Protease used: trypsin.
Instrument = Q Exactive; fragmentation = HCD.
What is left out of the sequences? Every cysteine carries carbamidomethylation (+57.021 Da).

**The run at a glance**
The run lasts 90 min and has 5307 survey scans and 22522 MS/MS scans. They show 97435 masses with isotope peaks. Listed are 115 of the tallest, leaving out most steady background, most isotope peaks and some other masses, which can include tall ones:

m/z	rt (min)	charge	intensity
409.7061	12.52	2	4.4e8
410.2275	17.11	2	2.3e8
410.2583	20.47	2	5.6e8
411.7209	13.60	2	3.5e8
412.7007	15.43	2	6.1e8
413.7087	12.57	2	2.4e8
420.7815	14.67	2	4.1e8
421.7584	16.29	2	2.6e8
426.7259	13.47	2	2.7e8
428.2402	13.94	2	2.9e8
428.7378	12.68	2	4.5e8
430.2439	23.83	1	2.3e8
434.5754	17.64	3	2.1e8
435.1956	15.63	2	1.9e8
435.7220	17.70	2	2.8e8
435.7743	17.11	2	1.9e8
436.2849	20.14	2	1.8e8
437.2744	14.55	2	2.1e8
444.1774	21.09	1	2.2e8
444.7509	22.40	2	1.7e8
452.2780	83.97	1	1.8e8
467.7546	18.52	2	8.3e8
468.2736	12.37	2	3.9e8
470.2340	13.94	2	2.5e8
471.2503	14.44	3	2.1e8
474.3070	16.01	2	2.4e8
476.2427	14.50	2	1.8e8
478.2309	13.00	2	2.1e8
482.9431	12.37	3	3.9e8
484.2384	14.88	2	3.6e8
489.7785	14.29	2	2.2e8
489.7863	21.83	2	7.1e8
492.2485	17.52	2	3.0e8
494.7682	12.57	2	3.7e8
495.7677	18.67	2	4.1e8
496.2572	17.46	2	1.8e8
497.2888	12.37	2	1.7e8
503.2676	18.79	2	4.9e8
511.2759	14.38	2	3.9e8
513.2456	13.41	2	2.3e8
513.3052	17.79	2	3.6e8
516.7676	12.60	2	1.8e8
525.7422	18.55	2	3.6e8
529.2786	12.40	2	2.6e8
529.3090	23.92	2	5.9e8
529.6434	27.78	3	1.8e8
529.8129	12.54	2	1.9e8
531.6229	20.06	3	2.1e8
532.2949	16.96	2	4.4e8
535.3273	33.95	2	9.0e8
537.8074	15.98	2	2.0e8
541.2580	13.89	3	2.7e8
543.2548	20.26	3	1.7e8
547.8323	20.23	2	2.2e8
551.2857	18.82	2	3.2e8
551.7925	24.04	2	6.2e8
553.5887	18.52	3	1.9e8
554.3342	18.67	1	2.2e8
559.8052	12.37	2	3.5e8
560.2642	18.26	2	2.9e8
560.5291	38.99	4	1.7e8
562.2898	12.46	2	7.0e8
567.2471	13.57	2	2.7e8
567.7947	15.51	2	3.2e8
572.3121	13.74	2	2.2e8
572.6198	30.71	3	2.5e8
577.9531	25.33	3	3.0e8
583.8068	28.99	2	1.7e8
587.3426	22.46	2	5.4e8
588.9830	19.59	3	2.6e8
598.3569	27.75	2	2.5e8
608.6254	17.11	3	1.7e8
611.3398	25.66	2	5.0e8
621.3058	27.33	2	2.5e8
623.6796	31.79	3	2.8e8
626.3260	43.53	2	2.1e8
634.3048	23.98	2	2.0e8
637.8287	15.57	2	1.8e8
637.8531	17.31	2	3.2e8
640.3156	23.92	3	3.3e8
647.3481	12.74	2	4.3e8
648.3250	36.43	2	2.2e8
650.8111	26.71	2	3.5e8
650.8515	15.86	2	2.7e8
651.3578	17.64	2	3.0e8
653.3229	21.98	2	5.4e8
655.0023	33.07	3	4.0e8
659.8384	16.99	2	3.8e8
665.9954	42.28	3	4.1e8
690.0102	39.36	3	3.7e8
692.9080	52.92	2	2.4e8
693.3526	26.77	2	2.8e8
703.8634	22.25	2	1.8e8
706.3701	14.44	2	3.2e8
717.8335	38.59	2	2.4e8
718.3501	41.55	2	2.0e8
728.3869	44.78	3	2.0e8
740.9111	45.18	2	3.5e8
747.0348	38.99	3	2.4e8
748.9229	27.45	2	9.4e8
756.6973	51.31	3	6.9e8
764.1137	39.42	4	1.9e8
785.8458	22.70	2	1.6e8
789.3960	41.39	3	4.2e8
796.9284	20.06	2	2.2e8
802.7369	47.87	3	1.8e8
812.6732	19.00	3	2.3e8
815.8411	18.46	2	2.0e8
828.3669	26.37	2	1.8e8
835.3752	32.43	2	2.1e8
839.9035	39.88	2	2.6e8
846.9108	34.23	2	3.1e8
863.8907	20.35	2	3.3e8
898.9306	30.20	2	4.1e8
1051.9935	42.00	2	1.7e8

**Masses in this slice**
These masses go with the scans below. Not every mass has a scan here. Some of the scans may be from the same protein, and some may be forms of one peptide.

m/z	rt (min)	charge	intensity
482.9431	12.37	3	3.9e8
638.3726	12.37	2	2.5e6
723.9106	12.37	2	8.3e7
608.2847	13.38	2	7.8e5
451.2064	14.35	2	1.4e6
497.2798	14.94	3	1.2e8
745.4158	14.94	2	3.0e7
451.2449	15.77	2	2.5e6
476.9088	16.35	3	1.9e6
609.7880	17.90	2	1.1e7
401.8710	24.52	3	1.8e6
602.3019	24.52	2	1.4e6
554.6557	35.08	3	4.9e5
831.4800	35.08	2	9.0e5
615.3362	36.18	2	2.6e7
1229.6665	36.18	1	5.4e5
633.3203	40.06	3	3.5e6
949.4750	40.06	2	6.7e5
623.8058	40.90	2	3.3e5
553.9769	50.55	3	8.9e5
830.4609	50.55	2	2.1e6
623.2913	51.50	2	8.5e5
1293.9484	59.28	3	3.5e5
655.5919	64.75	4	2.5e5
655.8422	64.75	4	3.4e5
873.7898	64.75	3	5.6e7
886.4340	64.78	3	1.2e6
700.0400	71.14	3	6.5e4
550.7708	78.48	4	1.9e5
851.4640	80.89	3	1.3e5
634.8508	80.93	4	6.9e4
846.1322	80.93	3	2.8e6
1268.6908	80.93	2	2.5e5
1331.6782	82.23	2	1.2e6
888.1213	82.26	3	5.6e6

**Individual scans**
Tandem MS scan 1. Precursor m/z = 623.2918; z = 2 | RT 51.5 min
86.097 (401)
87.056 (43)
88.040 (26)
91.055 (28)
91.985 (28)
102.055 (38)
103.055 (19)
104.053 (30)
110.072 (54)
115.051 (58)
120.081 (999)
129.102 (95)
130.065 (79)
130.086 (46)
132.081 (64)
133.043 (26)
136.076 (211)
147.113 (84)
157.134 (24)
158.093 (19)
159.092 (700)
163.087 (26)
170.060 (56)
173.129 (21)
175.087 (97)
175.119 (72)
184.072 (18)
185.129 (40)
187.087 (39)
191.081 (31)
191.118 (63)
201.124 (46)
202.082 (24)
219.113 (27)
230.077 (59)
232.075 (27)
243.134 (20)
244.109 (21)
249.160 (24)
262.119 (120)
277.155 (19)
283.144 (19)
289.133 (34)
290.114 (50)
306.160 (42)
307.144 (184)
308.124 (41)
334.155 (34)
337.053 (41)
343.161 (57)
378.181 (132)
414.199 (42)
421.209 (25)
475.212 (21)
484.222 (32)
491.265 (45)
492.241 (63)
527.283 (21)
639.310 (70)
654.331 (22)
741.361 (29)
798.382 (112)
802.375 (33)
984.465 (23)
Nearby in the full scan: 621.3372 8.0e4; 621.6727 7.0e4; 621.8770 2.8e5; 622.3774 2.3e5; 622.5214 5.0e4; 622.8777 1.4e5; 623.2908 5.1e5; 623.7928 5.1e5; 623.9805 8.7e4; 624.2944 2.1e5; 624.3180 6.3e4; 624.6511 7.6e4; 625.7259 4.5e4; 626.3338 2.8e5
Marked peaks:
147.113	y1
307.144	y2
378.181	y3
491.265	y4
654.331	y5
741.361	y6
798.382	y7
984.465	y8
115.051	b1
262.119	b2
129.102	y1-H2O
130.086	y1-NH3
289.133	y2-H2O
290.114	y2-NH3
484.222	y8-NH3++
244.109	b2-H2O
87.056	a1
157.134	LA-CO internal
185.129	LA internal
232.075	AC internal
249.160	YL-CO internal
277.155	YL internal
306.160	FW-CO internal
308.124	GSY internal
334.155	FW internal
421.209	GSYL internal
86.097	imm(L/I)
120.081	imm(F)
133.043	imm(C(cam))
136.076	imm(Y)
159.092	imm(W)
Matches:
1. [+43.0058]-AFWGSYLACK (90%)

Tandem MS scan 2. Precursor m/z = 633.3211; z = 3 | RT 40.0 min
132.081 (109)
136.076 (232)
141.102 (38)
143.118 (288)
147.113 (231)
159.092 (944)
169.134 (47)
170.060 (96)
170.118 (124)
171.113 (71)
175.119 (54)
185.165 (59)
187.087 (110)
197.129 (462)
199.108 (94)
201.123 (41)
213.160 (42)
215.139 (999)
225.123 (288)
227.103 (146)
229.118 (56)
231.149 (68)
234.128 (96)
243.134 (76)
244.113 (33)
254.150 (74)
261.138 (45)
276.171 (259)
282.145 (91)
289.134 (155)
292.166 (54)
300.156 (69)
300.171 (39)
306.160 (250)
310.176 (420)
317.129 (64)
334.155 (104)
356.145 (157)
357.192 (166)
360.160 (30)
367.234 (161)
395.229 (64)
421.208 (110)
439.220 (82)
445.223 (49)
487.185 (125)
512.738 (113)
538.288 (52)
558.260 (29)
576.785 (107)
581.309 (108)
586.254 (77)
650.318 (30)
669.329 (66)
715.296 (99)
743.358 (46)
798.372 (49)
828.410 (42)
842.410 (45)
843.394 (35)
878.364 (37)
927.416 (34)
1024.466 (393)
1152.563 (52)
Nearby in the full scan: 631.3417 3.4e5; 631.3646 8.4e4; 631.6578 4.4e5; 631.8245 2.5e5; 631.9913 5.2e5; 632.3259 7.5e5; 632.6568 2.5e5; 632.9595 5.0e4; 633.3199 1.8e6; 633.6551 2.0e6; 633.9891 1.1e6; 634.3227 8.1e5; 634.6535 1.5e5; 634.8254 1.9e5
Marked peaks:
147.113	y1
310.176	y2
439.220	y3
538.288	y4
669.329	y5
798.372	y6
927.416	y7
1024.466	y8
512.738	y8++
1152.563	y9
576.785	y9++
650.318	y10++
743.358	y11++
828.410	y13++
243.134	b2
300.156	b3
292.166	y2-H2O
421.208	y3-H2O
225.123	b2-H2O
282.145	b3-H2O
395.229	b4-H2O
581.309	b5-H2O
215.139	a2
143.118	IG-CO internal
171.113	IG internal
199.108	PE-CO internal
201.123	VE-CO internal
227.103	PE internal
229.118	VE internal
276.171	FK internal
300.171	LW internal
306.160	WF-CO internal
334.155	WF internal
356.145	PEE internal
357.192	GLW internal
360.160	EMV internal
487.185	PEEM internal
586.254	PEEMV internal
715.296	PEEMVE internal
136.076	imm(Y)
159.092	imm(W)
Matches:
1. EIGLWFKPEEMVEYK (99%)

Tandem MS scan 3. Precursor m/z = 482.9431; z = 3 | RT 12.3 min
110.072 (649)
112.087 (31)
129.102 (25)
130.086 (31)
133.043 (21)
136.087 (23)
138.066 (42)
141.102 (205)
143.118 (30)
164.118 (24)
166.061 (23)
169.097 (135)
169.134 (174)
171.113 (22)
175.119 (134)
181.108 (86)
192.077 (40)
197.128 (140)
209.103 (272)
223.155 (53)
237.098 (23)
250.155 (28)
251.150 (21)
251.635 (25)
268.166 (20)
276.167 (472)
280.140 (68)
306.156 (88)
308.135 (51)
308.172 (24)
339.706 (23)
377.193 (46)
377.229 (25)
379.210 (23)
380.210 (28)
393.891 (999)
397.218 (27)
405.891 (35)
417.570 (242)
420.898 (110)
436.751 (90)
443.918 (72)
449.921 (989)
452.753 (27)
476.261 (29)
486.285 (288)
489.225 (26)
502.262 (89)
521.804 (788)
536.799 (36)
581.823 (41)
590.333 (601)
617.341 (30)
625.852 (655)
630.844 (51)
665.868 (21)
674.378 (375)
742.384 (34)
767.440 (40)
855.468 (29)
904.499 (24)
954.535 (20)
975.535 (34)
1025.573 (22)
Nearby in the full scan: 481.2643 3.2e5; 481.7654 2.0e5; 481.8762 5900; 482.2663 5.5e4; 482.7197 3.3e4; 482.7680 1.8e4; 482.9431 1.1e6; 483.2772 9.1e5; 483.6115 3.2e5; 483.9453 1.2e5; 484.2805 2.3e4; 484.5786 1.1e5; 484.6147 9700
Marked peaks:
175.119	y1
276.167	y2
502.262	y4
251.635	y4++
380.210	y6++
436.751	y7++
486.285	y8++
590.333	y10++
393.891	y10+++
625.852	y11++
417.570	y11+++
674.378	y12++
449.921	y12+++
197.128	b2
268.166	b3
476.261	b5
742.384	y6-NH3
855.468	y7-NH3
954.535	y8-NH3
581.823	y10-NH3++
617.341	y11-NH3++
665.868	y12-NH3++
250.155	b3-H2O
169.134	a2
141.102	PA-CO internal
143.118	AV-CO internal
169.097	PA internal
171.113	AV internal
181.108	AH-CO internal
209.103	AH internal
280.140	AHA internal
306.156	PAH internal
308.172	HAV internal
377.193	PAHA internal
379.210	AHAV internal
110.072	imm(H)
112.087	imm(R-NH3)
Matches:
1. VPAHAVITRPETR (99%)

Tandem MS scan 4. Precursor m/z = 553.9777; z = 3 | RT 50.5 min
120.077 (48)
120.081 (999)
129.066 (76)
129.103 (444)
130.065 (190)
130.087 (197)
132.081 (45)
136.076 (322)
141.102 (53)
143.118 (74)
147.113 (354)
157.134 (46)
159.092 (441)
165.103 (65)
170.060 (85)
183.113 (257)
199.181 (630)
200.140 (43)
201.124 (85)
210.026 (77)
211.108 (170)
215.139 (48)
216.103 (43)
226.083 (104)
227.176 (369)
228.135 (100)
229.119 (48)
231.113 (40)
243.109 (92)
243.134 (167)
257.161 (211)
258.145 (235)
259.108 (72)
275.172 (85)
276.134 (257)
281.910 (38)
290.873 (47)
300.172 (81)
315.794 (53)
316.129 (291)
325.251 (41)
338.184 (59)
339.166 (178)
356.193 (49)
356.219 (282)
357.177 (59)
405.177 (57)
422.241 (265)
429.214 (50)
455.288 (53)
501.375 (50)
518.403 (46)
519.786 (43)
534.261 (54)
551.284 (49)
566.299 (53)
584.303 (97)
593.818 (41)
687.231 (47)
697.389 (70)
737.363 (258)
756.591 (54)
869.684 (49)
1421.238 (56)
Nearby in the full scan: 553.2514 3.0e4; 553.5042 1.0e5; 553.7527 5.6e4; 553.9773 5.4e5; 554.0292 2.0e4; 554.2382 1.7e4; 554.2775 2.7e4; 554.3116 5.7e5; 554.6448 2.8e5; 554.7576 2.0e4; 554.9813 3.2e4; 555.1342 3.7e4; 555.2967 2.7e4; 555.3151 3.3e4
Marked peaks:
147.113	y1
275.172	y2
422.241	y3
551.284	y4
737.363	y5
227.176	b2
356.219	b3
455.288	b4
697.389	b6
129.103	y1-H2O
130.087	y1-NH3
257.161	y2-H2O
258.145	y2-NH3
534.261	y4-NH3
199.181	a2
200.140	VQ-CO internal
201.124	EV-CO internal
211.108	EV-H2O internal
215.139	IE-CO internal
228.135	VQ internal
229.119	EV internal
243.109	QN internal
243.134	IE internal
276.134	FQ internal
300.172	IW internal
316.129	WE internal
339.166	EVQ-H2O internal
356.193	QNL internal
357.177	EVQ internal
405.177	EFQ internal
429.214	IWE internal
120.081	imm(F)
159.092	imm(W)
Matches:
1. IIEVQNLIWEFQK (99%)

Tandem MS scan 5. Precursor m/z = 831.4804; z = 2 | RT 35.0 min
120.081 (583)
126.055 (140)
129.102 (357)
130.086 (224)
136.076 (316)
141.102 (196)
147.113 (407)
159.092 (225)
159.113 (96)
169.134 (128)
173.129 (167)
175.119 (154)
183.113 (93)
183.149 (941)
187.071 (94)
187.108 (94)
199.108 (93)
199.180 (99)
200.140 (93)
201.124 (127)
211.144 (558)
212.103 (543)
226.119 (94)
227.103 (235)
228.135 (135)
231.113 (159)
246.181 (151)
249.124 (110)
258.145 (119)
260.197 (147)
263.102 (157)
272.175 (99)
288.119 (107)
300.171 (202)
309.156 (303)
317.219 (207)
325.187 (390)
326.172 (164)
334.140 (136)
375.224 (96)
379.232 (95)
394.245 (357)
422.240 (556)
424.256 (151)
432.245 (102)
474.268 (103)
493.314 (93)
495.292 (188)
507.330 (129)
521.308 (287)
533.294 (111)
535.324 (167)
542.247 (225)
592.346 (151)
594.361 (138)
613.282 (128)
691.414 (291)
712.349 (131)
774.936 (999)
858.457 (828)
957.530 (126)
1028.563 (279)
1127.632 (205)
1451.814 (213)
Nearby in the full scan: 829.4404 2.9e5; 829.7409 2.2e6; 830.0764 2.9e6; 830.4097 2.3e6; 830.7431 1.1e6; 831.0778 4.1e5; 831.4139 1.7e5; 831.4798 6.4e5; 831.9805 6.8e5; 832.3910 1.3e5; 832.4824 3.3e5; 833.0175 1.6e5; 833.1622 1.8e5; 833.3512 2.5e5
Marked peaks:
147.113	y1
246.181	y2
317.219	y3
432.245	y4
533.294	y5
858.457	y8
957.530	y9
1028.563	y10
1127.632	y11
1451.814	y14
774.936	y15++
211.144	b2
422.240	b4
535.324	b5
129.102	y1-H2O
130.086	y1-NH3
183.149	a2
394.245	a4
507.330	a5
173.129	VT-CO internal
183.113	VT-H2O internal
187.071	DA internal
199.108	PE-CO internal
200.140	NI-CO internal
201.124	VT internal
212.103	PN internal
227.103	PE internal
228.135	NI internal
288.119	TDA internal
309.156	PPN internal
325.187	PNI internal
326.172	VPE internal
424.256	PNIV internal
495.292	PNIVA internal
521.308	PPNIV internal
542.247	PEVTD internal
592.346	PPNIVA internal
594.361	PNIVAV internal
613.282	PEVTDA internal
Matches:
1. LPPNIVAVPEVTDAVK (99%)

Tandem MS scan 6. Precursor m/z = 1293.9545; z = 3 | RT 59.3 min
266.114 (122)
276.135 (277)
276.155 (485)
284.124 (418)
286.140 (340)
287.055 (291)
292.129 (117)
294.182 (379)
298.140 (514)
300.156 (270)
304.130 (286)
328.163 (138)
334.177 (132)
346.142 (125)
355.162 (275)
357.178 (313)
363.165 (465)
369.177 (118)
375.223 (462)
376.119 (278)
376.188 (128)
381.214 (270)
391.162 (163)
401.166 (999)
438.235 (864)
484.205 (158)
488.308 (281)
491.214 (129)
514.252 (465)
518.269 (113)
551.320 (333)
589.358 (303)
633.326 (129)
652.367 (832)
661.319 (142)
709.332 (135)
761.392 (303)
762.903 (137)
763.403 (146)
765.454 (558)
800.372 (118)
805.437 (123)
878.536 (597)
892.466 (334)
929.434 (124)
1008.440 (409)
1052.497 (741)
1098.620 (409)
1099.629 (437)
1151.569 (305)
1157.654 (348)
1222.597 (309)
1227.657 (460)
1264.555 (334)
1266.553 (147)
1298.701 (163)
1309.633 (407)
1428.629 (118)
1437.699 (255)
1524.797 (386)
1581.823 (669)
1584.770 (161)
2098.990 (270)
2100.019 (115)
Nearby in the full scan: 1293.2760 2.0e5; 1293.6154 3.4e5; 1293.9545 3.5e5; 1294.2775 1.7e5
Marked peaks:
294.182	y2
381.214	y3
438.235	y4
551.320	y5
652.367	y6
765.454	y7
878.536	y8
1098.620	y10
1227.657	y11
1298.701	y12
1524.797	y14
762.903	y14++
1581.823	y15
346.142	b3
1264.555	b11
266.114	GPE-H2O internal
284.124	GPE internal
292.129	GSF internal
298.140	PEA internal
334.177	VYA internal
355.162	GPEA internal
363.165	YAQ internal
376.119	DME internal
484.205	PEAEG internal
763.403	y14++ 13C
1099.629	y10 13C
Matches:
1. VDMEDFEGNKVYAQYSSFSVGPEAEGYLLTLGSFK at M+2 (90%)

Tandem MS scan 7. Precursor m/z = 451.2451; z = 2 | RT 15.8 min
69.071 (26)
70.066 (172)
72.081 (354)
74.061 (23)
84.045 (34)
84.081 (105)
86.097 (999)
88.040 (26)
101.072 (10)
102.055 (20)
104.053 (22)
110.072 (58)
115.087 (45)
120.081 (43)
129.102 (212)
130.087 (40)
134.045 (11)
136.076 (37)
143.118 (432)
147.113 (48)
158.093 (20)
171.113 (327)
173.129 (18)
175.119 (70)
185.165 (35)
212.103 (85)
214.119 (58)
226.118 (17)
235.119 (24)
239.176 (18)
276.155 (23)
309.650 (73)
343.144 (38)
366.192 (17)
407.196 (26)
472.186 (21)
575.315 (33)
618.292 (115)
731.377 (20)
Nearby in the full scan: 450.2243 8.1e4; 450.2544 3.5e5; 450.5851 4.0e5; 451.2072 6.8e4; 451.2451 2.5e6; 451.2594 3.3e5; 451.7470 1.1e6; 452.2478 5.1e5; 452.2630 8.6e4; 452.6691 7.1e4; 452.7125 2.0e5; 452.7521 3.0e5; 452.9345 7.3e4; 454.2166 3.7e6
Marked peaks:
147.113	y1
276.155	y2
407.196	y3
618.292	y5
309.650	y5++
731.377	y6
366.192	y6++
171.113	b2
129.102	y1-H2O
130.087	y1-NH3
143.118	a2
212.103	PN internal
343.144	PNM internal
472.186	PNME internal
70.066	imm(P)
72.081	imm(V)
84.045	imm(E-H2O)
84.081	imm(K-NH3)
86.097	imm(L/I)
102.055	imm(E)
104.053	imm(M)
Matches:
1. AVIPNMEK (99%)

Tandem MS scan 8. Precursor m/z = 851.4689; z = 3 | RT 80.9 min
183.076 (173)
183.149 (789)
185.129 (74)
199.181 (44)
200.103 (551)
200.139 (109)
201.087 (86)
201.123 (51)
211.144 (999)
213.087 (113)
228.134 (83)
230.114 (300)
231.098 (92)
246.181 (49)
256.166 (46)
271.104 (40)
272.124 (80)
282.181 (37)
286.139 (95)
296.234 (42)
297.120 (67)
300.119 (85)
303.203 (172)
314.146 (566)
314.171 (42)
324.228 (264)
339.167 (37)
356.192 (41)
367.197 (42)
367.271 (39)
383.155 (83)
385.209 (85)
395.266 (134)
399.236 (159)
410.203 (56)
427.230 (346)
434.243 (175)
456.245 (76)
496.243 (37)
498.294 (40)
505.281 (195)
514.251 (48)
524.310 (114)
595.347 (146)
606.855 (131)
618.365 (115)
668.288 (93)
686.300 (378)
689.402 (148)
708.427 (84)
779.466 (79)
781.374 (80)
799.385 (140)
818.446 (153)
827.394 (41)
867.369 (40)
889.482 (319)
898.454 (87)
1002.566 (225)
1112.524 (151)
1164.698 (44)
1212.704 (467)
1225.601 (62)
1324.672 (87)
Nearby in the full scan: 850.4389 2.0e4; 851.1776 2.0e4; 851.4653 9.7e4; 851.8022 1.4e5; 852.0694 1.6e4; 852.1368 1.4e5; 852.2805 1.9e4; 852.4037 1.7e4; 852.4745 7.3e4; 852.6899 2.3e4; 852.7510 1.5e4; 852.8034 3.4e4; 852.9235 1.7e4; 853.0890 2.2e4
Marked peaks:
246.181	y2
303.203	y3
434.243	y4
505.281	y5
618.365	y6
689.402	y7
818.446	y8
889.482	y9
1002.566	y10
200.103	b2
314.146	b3
427.230	b4
827.394	b8
1112.524	b11
1225.601	b12
1324.672	b13
183.076	b2-NH3
297.120	b3-NH3
410.203	b4-NH3
399.236	a4
256.166	ALA internal
272.124	AEA internal
286.139	LGD internal
300.119	PDS internal
314.171	IAE internal
356.192	QNL internal
385.209	GDLV internal
514.251	PDSTL internal
Matches:
1. AQNLPDSTLGDLVP[+15.9949]LIAEALAMGVK (50%)
2. AQNLP[+15.9949]DSTLGDLVPLIAEALAMGVK (35%)
The fragments leave the site open.

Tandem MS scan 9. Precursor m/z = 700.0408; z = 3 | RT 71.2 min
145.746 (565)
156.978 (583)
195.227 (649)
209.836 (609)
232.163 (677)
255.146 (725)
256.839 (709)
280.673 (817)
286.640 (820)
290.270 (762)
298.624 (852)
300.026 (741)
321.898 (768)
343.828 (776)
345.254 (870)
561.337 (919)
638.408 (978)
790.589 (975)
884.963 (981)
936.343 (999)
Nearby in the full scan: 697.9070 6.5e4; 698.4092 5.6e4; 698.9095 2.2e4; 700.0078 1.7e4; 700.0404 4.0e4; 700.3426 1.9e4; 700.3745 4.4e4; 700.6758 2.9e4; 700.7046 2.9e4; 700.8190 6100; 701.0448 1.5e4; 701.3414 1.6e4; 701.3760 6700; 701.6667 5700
Marked peaks:
884.963	y15++
Matches:
1. ITDQNLANDIIKHMKTSR (40%)

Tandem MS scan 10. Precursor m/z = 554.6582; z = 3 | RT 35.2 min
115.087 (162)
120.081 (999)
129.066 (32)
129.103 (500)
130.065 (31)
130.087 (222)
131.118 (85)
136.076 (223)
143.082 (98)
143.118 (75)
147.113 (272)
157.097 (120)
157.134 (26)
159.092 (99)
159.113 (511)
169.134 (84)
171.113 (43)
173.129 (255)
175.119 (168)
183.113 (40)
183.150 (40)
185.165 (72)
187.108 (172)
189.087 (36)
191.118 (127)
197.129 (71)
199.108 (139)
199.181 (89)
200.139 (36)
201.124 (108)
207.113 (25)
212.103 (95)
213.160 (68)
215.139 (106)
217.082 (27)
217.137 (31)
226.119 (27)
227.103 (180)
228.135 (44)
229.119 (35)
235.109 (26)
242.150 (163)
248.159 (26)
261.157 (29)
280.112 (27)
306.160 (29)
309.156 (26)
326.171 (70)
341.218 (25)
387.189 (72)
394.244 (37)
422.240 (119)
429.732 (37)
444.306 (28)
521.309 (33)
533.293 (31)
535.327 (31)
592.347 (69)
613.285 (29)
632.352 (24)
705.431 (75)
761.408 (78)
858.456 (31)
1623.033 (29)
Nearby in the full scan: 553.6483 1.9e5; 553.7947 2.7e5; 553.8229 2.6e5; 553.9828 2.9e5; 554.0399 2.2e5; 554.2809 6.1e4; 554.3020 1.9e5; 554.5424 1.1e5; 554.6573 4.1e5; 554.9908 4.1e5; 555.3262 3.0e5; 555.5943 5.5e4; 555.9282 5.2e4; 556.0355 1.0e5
The same neutral mass as scan 5, at another charge and at about the same time. The peaks in common include that scan's b4, b5, y1, y5 and y8.
Marked peaks:
147.113	y1
159.113	y3++
533.293	y5
761.408	y7
858.456	y8
429.732	y8++
422.240	b4
535.327	b5
705.431	b7
129.103	y1-H2O
130.087	y1-NH3
183.150	a2
394.244	a4
309.156	PPN internal
326.171	VPE internal
387.189	VTDA internal
521.309	PPNIV internal
592.347	PPNIVA internal
613.285	PEVTDA internal
Matches:
1. LPPNIVAVPEVTDAVK (99%)

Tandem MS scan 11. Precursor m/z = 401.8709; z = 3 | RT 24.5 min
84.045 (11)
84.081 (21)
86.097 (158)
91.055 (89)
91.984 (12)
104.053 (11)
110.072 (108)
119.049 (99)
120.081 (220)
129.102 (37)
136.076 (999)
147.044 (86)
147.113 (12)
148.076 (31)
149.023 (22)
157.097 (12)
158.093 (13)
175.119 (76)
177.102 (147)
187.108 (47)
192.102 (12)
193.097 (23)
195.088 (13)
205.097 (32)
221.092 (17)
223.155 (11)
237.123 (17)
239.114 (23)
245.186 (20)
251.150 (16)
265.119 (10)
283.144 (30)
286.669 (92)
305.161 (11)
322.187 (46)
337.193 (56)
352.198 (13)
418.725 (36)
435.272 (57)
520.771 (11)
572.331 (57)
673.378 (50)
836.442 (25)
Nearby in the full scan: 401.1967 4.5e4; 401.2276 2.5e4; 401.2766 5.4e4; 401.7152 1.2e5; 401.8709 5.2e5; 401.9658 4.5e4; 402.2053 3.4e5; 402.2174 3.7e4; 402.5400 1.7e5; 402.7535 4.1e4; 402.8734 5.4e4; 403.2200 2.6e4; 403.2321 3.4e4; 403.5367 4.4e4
Marked peaks:
175.119	y1
322.187	y2
435.272	y3
572.331	y4
286.669	y4++
673.378	y5
337.193	y5++
836.442	y6
418.725	y6++
520.771	y8++
221.092	b2
158.093	y1-NH3
305.161	y2-NH3
193.097	a2
177.102	GF-CO internal
205.097	GF internal
223.155	HL-CO internal
237.123	YT-CO internal
239.114	TH internal
251.150	HL internal
265.119	YT internal
352.198	THL internal
86.097	imm(L/I)
110.072	imm(H)
120.081	imm(F)
136.076	imm(Y)
Matches:
1. YGFYTHLFR (99%)

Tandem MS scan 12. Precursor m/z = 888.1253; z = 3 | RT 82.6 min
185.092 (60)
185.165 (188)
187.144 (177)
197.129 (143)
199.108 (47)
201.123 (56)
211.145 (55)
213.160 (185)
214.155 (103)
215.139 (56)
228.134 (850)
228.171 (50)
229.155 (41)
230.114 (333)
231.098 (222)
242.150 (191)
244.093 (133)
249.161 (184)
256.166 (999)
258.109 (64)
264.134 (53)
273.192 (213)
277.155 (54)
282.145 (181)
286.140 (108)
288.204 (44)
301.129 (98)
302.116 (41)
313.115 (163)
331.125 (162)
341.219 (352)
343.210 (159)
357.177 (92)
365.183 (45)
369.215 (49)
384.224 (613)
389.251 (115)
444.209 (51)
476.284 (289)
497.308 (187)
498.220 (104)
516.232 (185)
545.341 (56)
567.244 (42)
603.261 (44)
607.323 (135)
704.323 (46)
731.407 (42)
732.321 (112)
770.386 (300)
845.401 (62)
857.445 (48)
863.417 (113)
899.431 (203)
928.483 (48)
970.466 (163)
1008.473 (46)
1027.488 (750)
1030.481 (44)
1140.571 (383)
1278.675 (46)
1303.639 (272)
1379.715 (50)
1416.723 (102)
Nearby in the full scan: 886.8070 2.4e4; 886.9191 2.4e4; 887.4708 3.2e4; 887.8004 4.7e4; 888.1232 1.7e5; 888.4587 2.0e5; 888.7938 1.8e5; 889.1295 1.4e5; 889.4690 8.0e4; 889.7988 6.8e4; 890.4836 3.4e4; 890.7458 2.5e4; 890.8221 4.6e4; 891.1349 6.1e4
Marked peaks:
288.204	y2
389.251	y3
476.284	y4
607.323	y5
770.386	y6
899.431	y7
970.466	y8
1027.488	y9
1140.571	y10
1303.639	y11
1416.723	y12
256.166	b2
384.224	b3
497.308	b4
228.171	a2
187.144	TI-CO internal
197.129	TI-H2O internal
199.108	PT internal
211.145	LP internal
214.155	QL-CO internal
215.139	TI internal
228.134	VQ internal
242.150	QL internal
249.161	LY-CO internal
258.109	GAE internal
277.155	LY internal
341.219	VQL internal
516.232	PTTTD internal
603.261	PTTTDS internal
Matches:
1. [+43.0058]-LVQLPTTTDSFLYLGAEYMSTIR (85%)

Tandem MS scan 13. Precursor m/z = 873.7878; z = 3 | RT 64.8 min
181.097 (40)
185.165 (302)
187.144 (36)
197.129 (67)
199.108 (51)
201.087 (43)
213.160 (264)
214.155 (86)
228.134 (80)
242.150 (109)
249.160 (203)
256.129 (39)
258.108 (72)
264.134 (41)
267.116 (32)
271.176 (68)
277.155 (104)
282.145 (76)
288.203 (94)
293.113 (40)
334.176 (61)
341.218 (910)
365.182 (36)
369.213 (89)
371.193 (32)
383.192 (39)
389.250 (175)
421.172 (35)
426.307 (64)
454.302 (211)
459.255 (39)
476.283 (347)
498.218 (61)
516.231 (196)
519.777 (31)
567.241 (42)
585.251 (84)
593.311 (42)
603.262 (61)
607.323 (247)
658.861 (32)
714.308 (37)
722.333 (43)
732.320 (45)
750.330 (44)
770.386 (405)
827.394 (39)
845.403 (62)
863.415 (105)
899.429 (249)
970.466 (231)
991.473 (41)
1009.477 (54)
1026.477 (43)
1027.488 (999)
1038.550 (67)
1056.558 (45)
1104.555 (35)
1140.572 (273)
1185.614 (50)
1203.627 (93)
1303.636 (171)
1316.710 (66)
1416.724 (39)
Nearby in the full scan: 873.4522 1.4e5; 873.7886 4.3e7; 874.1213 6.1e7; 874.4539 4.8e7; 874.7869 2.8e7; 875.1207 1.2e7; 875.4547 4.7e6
Against scan 12, this peptide measures about 43.01 Da lighter. Recurring here: that scan's y5, y6, y7, y8, y9, y10, y11 and y12. Moved by the same mass: that scan's b2 to 213.160, b3 to 341.218, b4 to 454.302.
Marked peaks:
288.203	y2
389.250	y3
476.283	y4
607.323	y5
770.386	y6
899.429	y7
970.466	y8
1027.488	y9
1140.572	y10
1303.636	y11
1416.724	y12
213.160	b2
341.218	b3
454.302	b4
1056.558	b10
1203.627	b11
1316.710	b12
271.176	y2-NH3
459.255	y4-NH3
1009.477	y9-H2O
1026.477	y18-NH3++
1038.550	b10-H2O
1185.614	b11-H2O
185.165	a2
426.307	a4
181.097	PT-H2O internal
199.108	PT internal
201.087	AE internal
214.155	QL-CO internal
228.134	VQ internal
242.150	QL internal
249.160	LY-CO internal
258.108	GAE internal
277.155	LY internal
293.113	EY internal
334.176	YLG internal
371.193	LGAE internal
421.172	GAEY internal
516.231	PTTTD internal
603.262	PTTTDS internal
Matches:
1. LVQLPTTTDSFLYLGAEYMSTIR (99%)

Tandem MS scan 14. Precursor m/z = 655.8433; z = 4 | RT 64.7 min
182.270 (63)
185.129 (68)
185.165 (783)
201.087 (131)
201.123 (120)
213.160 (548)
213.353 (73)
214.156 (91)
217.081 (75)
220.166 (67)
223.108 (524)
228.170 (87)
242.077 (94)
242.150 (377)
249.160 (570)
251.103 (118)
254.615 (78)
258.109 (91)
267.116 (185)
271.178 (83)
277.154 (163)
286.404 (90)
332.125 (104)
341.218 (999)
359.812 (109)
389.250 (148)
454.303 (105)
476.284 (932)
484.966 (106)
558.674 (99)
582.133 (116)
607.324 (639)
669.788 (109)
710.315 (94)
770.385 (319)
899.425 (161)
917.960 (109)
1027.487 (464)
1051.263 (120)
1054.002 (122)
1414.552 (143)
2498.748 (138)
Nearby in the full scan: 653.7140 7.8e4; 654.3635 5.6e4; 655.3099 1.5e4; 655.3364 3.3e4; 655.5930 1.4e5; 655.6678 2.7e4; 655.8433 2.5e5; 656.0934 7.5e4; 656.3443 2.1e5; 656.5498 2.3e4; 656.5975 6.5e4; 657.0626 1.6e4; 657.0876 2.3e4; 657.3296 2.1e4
Marked peaks:
389.250	y3
476.284	y4
607.324	y5
770.385	y6
899.425	y7
1027.487	y9
213.160	b2
341.218	b3
454.303	b4
271.178	y2-NH3
185.165	a2
201.087	AE internal
214.156	QL-CO internal
217.081	TD internal
242.150	QL internal
249.160	LY-CO internal
258.109	GAE internal
277.154	LY internal
Matches:
1. LVQLPTTTDSFLYLGAEYMSTIR at M+1 (90%)

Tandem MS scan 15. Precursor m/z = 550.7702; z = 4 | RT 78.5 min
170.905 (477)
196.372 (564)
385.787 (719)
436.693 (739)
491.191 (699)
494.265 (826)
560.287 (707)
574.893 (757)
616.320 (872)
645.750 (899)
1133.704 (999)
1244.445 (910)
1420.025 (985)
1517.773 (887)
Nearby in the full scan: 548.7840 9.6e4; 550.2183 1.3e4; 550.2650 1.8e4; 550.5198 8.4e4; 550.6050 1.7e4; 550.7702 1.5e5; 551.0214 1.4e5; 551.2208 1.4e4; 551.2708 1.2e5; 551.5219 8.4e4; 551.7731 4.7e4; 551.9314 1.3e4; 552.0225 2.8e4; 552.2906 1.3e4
Marked peaks: -
Matches: none found

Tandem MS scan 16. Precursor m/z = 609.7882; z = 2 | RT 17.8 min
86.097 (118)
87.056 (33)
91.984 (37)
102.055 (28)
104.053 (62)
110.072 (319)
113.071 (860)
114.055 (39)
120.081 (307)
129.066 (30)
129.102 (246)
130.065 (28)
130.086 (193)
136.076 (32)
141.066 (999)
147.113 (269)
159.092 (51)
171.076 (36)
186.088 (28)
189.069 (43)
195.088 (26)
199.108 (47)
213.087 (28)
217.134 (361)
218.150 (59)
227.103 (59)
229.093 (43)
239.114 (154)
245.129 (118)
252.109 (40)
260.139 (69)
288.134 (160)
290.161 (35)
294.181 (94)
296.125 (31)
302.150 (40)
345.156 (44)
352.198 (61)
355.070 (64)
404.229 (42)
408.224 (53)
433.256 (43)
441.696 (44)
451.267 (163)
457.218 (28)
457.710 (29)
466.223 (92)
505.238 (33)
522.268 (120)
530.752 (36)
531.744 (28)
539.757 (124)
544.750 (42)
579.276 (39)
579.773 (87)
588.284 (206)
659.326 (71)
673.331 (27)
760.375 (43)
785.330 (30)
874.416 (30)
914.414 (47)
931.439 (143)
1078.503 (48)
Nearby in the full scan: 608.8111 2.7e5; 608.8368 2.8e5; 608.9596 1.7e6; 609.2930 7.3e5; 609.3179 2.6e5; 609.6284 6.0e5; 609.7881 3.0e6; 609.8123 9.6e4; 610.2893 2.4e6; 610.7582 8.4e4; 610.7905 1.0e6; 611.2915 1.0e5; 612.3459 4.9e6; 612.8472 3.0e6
Marked peaks:
147.113	y1
294.181	y2
408.224	y3
522.268	y4
659.326	y5
760.375	y6
874.416	y7
931.439	y8
466.223	y8++
1078.503	y9
539.757	y9++
141.066	b1
288.134	b2
345.156	b3
129.102	y1-H2O
130.086	y1-NH3
505.238	y4-NH3
914.414	y8-NH3
457.218	y8-H2O++
457.710	y8-NH3++
530.752	y9-H2O++
113.071	a1
260.139	a2
229.093	NN internal
239.114	TH internal
252.109	HN internal
87.056	imm(N)
110.072	imm(H)
120.081	imm(F)
Matches:
1. [+43.0058]-PFGNTHNNFK (85%)

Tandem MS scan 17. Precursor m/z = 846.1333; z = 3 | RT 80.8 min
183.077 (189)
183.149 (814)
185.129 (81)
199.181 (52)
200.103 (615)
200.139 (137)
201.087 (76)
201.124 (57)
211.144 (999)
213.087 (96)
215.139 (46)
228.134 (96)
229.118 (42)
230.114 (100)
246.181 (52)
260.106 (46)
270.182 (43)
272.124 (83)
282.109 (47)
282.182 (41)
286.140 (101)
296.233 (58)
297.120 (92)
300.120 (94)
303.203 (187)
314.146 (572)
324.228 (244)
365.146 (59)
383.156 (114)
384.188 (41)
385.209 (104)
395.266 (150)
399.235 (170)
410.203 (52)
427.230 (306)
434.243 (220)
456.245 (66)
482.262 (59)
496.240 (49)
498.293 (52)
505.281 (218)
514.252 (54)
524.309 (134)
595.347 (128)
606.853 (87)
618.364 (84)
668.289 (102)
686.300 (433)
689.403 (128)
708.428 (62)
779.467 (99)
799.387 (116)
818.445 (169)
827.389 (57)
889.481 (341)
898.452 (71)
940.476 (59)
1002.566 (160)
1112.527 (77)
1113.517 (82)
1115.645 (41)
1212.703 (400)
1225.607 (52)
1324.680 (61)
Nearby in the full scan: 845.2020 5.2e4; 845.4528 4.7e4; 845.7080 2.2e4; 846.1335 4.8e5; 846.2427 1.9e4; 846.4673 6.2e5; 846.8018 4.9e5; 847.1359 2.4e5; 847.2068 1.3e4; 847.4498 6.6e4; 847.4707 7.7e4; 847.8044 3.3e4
Marked peaks:
246.181	y2
303.203	y3
434.243	y4
505.281	y5
618.364	y6
689.403	y7
818.445	y8
889.481	y9
1002.566	y10
1115.645	y11
1212.703	y12
606.853	y12++
200.103	b2
314.146	b3
427.230	b4
827.389	b8
940.476	b9
1112.527	b11
1225.607	b12
1324.680	b13
183.077	b2-NH3
297.120	b3-NH3
410.203	b4-NH3
399.235	a4
183.149	LP-CO internal
185.129	IA internal
200.139	NL-CO internal
201.087	AE internal
201.124	DL-CO internal
211.144	LP internal
213.087	PD internal
215.139	TL internal
228.134	NL internal
229.118	DL internal
260.106	AMG internal
272.124	AEA internal
282.109	PDS-H2O internal
286.140	LGD internal
300.120	PDS internal
324.228	PLI internal
385.209	GDLV internal
395.266	PLIA internal
514.252	PDSTL internal
524.309	PLIAE internal
595.347	PLIAEA internal
Matches:
1. AQNLPDSTLGDLVPLIAEALAMGVK (99%)

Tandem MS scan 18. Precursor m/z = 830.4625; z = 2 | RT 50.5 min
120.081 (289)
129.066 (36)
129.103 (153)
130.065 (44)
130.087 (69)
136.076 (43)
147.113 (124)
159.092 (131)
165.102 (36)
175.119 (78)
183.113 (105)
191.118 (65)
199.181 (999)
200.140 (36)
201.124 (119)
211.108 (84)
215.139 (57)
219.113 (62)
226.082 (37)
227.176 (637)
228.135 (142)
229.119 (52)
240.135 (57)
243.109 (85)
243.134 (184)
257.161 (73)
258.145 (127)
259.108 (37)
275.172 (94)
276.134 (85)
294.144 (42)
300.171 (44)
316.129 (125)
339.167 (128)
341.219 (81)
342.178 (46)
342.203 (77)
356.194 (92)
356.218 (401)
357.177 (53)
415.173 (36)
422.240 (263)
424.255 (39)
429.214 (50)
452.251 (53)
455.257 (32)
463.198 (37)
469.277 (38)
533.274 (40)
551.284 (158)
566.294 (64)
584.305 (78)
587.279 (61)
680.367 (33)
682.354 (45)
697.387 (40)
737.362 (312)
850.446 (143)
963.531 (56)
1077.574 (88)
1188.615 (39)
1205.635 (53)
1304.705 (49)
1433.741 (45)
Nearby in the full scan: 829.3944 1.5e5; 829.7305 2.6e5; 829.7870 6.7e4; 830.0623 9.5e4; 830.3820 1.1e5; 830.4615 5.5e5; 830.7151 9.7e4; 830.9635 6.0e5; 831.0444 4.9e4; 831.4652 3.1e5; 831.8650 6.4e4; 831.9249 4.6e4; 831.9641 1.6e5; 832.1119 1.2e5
The same neutral mass as scan 4, at another charge and at about the same time. Shared peaks include that scan's b2, b3, b6, y1, y2, y3, y4 and y5.
Marked peaks:
147.113	y1
275.172	y2
422.240	y3
551.284	y4
737.362	y5
850.446	y6
963.531	y7
1077.574	y8
1205.635	y9
1304.705	y10
1433.741	y11
227.176	b2
356.218	b3
697.387	b6
129.103	y1-H2O
130.087	y1-NH3
257.161	y2-H2O
258.145	y2-NH3
533.274	y4-H2O
1188.615	y9-NH3
680.367	b6-NH3
199.181	a2
200.140	VQ-CO internal
201.124	EV-CO internal
211.108	EV-H2O internal
215.139	IE-CO internal
228.135	VQ internal
229.119	EV internal
243.109	QN internal
243.134	IE internal
276.134	FQ internal
300.171	IW internal
316.129	WE internal
339.167	EVQ-H2O internal
341.219	NLI internal
342.178	VQN internal
342.203	IEV internal
356.194	QNL internal
357.177	EVQ internal
429.214	IWE internal
463.198	WEF internal
469.277	QNLI internal
120.081	imm(F)
159.092	imm(W)
Matches:
1. IIEVQNLIWEFQK (99%)

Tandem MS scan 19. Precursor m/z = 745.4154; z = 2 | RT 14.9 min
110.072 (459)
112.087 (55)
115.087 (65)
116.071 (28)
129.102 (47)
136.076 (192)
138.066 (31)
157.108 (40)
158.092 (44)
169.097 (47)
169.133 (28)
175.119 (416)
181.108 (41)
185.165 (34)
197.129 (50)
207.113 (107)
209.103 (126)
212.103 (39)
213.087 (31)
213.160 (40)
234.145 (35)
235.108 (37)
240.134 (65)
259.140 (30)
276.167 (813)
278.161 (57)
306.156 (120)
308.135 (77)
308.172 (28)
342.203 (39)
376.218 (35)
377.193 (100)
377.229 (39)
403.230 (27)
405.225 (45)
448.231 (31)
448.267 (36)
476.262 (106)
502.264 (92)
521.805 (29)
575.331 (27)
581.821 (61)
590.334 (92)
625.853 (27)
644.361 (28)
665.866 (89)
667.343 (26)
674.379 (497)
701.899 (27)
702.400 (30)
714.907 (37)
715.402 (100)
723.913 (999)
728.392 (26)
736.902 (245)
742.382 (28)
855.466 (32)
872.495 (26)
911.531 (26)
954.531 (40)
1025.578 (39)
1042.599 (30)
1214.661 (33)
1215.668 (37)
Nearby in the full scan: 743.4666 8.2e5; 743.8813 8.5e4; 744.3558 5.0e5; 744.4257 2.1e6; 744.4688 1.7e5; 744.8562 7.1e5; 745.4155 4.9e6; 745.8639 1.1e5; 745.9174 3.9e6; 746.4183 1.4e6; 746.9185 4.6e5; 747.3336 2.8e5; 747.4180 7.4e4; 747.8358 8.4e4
Against scan 3, this peptide measures about 43.01 Da heavier. The peaks in common include that scan's y1, y2, y4, y10++, y11++ and y12++. Moved by the same mass: that scan's b2 to 240.134.
Marked peaks:
175.119	y1
276.167	y2
502.264	y4
872.495	y7
1042.599	y9
521.805	y9++
590.334	y10++
625.853	y11++
674.379	y12++
240.134	b2
448.231	b4
1214.661	b11
157.108	y1-H2O
158.092	y1-NH3
259.140	y2-NH3
742.382	y6-NH3
855.466	y7-NH3
954.531	y8-NH3
1025.578	y9-NH3
581.821	y10-NH3++
665.866	y12-NH3++
115.087	a1
736.902	prec-NH3++
169.097	PA internal
181.108	AH-CO internal
185.165	VI-CO internal
209.103	AH internal
213.160	VI internal
306.156	PAH internal
308.172	HAV internal
377.193	PAHA internal
476.262	PAHAV internal
110.072	imm(H)
112.087	imm(R-NH3)
1215.668	b11 13C
Matches:
1. [+43.0058]-VPAHAVITRPETR (90%)

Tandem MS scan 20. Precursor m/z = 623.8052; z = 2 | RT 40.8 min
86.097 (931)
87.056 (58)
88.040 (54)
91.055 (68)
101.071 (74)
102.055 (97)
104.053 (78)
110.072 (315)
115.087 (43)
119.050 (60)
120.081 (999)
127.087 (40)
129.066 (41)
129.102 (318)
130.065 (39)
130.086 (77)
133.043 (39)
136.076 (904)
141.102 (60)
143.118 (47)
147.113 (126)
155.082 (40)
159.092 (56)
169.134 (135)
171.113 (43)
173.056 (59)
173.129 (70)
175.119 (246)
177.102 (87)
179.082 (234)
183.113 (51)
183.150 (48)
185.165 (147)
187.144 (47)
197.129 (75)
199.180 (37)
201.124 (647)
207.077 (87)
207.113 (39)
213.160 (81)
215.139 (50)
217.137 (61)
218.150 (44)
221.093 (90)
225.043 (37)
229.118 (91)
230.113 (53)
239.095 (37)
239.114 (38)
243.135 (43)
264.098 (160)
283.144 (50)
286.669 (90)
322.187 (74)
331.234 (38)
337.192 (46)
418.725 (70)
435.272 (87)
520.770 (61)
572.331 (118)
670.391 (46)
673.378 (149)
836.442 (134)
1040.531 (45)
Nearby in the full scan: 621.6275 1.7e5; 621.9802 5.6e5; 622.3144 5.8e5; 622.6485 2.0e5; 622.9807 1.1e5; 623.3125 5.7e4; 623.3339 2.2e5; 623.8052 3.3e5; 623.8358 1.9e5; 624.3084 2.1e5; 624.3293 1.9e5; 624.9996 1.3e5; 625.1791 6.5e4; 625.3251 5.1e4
Relative to scan 11, this peptide measures about 43.00 Da heavier. The peaks in common include that scan's y3, y4, y4++, y5, y5++, y6, y6++ and y8++. Moved by the same mass: scan 11's b2 to 264.098.
Marked peaks:
175.119	y1
322.187	y2
435.272	y3
572.331	y4
286.669	y4++
673.378	y5
337.192	y5++
836.442	y6
418.725	y6++
1040.531	y8
520.770	y8++
207.077	b1
264.098	b2
179.082	a1
239.114	TH internal
86.097	imm(L/I)
110.072	imm(H)
120.081	imm(F)
136.076	imm(Y)
Matches:
1. [+43.0058]-YGFYTHLFR (85%)

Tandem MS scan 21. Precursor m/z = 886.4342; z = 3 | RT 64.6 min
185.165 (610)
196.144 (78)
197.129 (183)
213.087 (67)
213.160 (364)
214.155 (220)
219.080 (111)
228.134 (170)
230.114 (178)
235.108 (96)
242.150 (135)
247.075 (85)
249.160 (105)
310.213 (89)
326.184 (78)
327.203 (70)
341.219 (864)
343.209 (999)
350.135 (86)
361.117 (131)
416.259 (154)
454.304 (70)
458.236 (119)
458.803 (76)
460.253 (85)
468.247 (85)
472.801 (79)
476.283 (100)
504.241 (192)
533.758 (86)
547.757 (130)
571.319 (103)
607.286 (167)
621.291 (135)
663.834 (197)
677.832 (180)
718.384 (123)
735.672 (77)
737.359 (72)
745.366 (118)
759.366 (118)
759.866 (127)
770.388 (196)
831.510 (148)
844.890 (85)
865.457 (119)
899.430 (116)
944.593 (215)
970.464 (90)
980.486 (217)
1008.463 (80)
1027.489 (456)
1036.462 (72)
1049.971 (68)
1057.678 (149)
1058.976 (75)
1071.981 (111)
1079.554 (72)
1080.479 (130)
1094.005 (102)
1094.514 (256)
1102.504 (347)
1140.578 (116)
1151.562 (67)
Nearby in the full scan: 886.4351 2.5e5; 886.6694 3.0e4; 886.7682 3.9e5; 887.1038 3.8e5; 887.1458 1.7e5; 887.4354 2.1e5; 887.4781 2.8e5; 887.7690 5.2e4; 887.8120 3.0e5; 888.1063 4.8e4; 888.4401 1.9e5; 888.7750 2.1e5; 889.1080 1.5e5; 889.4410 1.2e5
Marked peaks:
476.283	y4
770.388	y6
899.430	y7
970.464	y8
1027.489	y9
1140.578	y10
1102.504	y19++
213.160	b2
341.219	b3
454.304	b4
1094.514	b10
185.165	a2
242.150	LGA internal
Matches:
1. LVQLPTTTDSFLYLGAEYMSTIR with a calcium ion in place of two protons (+37.947 Da) (unlocalised) (40%)

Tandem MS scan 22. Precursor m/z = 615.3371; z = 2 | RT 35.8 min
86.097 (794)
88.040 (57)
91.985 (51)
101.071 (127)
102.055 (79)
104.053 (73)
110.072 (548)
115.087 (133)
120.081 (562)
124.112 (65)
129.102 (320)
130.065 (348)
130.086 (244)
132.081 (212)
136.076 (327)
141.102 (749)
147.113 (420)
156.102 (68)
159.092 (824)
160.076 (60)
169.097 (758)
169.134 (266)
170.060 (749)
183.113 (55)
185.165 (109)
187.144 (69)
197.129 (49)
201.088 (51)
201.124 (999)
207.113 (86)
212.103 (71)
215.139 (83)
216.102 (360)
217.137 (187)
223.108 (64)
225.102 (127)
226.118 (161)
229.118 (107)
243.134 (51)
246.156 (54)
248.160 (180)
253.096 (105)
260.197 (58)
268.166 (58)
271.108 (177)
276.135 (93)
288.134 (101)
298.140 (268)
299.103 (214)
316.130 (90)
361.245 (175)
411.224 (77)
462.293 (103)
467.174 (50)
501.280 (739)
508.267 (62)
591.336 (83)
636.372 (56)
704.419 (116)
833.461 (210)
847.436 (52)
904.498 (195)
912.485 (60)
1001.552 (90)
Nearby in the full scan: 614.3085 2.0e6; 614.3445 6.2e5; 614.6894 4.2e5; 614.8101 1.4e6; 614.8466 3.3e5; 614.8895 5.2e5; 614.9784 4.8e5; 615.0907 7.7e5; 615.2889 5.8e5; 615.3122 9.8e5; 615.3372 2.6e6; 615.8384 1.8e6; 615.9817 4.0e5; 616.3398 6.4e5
Marked peaks:
147.113	y1
248.160	y2
361.245	y3
462.293	y4
591.336	y5
704.419	y6
833.461	y7
904.498	y8
1001.552	y9
501.280	y9++
229.118	b2
129.102	y1-H2O
130.086	y1-NH3
88.040	a1
201.124	a2
298.140	PAE internal
411.224	IPAE internal
86.097	imm(L/I)
102.055	imm(E)
Matches:
1. DIPAEIETLTK (99%)

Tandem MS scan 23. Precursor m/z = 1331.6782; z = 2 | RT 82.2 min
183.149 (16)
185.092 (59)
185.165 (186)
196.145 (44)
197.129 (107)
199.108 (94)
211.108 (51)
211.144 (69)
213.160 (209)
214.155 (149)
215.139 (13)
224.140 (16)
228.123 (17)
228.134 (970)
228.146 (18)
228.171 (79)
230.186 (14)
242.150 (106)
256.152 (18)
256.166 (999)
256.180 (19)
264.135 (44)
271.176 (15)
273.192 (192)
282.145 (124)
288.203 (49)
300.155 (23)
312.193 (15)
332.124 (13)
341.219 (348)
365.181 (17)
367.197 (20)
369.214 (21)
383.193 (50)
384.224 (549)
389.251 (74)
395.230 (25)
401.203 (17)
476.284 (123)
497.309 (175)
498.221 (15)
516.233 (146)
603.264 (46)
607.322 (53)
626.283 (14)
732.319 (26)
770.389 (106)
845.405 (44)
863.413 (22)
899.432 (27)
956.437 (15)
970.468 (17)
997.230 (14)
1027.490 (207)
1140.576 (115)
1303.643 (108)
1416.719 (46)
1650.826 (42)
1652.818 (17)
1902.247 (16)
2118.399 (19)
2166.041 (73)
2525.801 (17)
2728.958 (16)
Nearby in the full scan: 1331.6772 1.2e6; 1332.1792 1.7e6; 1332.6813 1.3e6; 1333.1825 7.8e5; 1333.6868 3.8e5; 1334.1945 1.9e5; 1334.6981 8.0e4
The same neutral mass as scan 12, at another charge and at about the same time. Recurring here: that scan's y5, y6, y7, y8, y9, y10, y11 and y12.
Marked peaks:
288.203	y2
389.251	y3
476.284	y4
607.322	y5
770.389	y6
899.432	y7
970.468	y8
1027.490	y9
1140.576	y10
1303.643	y11
1416.719	y12
1650.826	y14
2166.041	y19
256.166	b2
384.224	b3
497.309	b4
271.176	y2-NH3
367.197	b3-NH3
228.171	a2
183.149	LP-CO internal
197.129	TI-H2O internal
199.108	PT internal
211.144	LP internal
214.155	QL-CO internal
215.139	TI internal
228.134	VQ internal
242.150	QL internal
282.145	PTT-H2O internal
300.155	PTT internal
312.193	LPT internal
341.219	VQL internal
401.203	PTTT internal
516.233	PTTTD internal
603.264	PTTTDS internal
Matches:
1. [+43.0058]-LVQLPTTTDSFLYLGAEYMSTIR (90%)

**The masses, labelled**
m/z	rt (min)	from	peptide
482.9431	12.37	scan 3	VPAHAVITRPETR
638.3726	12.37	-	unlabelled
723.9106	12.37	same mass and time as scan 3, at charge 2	VPAHAVITRPETR
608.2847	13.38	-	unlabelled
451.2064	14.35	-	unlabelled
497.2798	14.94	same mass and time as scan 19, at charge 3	[+43.0058]-VPAHAVITRPETR
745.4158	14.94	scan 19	[+43.0058]-VPAHAVITRPETR
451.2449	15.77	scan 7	AVIPNMEK
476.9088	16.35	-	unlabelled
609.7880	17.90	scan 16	[+43.0058]-PFGNTHNNFK
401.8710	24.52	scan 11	YGFYTHLFR
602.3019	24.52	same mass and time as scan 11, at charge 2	YGFYTHLFR
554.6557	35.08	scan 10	LPPNIVAVPEVTDAVK
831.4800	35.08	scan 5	LPPNIVAVPEVTDAVK
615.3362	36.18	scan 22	DIPAEIETLTK
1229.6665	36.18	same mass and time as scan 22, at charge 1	DIPAEIETLTK
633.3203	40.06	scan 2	EIGLWFKPEEMVEYK
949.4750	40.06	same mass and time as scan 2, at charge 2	EIGLWFKPEEMVEYK
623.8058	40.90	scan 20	[+43.0058]-YGFYTHLFR
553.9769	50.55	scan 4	IIEVQNLIWEFQK
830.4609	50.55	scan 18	IIEVQNLIWEFQK
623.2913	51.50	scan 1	[+43.0058]-AFWGSYLACK
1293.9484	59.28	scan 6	VDMEDFEGNKVYAQYSSFSVGPEAEGYLLTLGSFK at M+2
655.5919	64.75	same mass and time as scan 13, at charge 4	LVQLPTTTDSFLYLGAEYMSTIR
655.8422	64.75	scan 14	LVQLPTTTDSFLYLGAEYMSTIR at M+1
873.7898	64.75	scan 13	LVQLPTTTDSFLYLGAEYMSTIR
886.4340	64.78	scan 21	LVQLPTTTDSFLYLGAEYMSTIR with a calcium ion in place of two protons (+37.947 Da); the site is not settled (only a guess)
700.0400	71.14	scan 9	ITDQNLANDIIKHMKTSR (only a guess)
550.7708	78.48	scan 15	unlabelled
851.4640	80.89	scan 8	AQNLPDSTLGDLVP[+15.9949]LIAEALAMGVK (site uncertain)
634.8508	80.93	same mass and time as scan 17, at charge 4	AQNLPDSTLGDLVPLIAEALAMGVK
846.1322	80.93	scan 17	AQNLPDSTLGDLVPLIAEALAMGVK
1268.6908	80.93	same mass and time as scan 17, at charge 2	AQNLPDSTLGDLVPLIAEALAMGVK
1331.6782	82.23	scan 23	[+43.0058]-LVQLPTTTDSFLYLGAEYMSTIR
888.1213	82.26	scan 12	[+43.0058]-LVQLPTTTDSFLYLGAEYMSTIR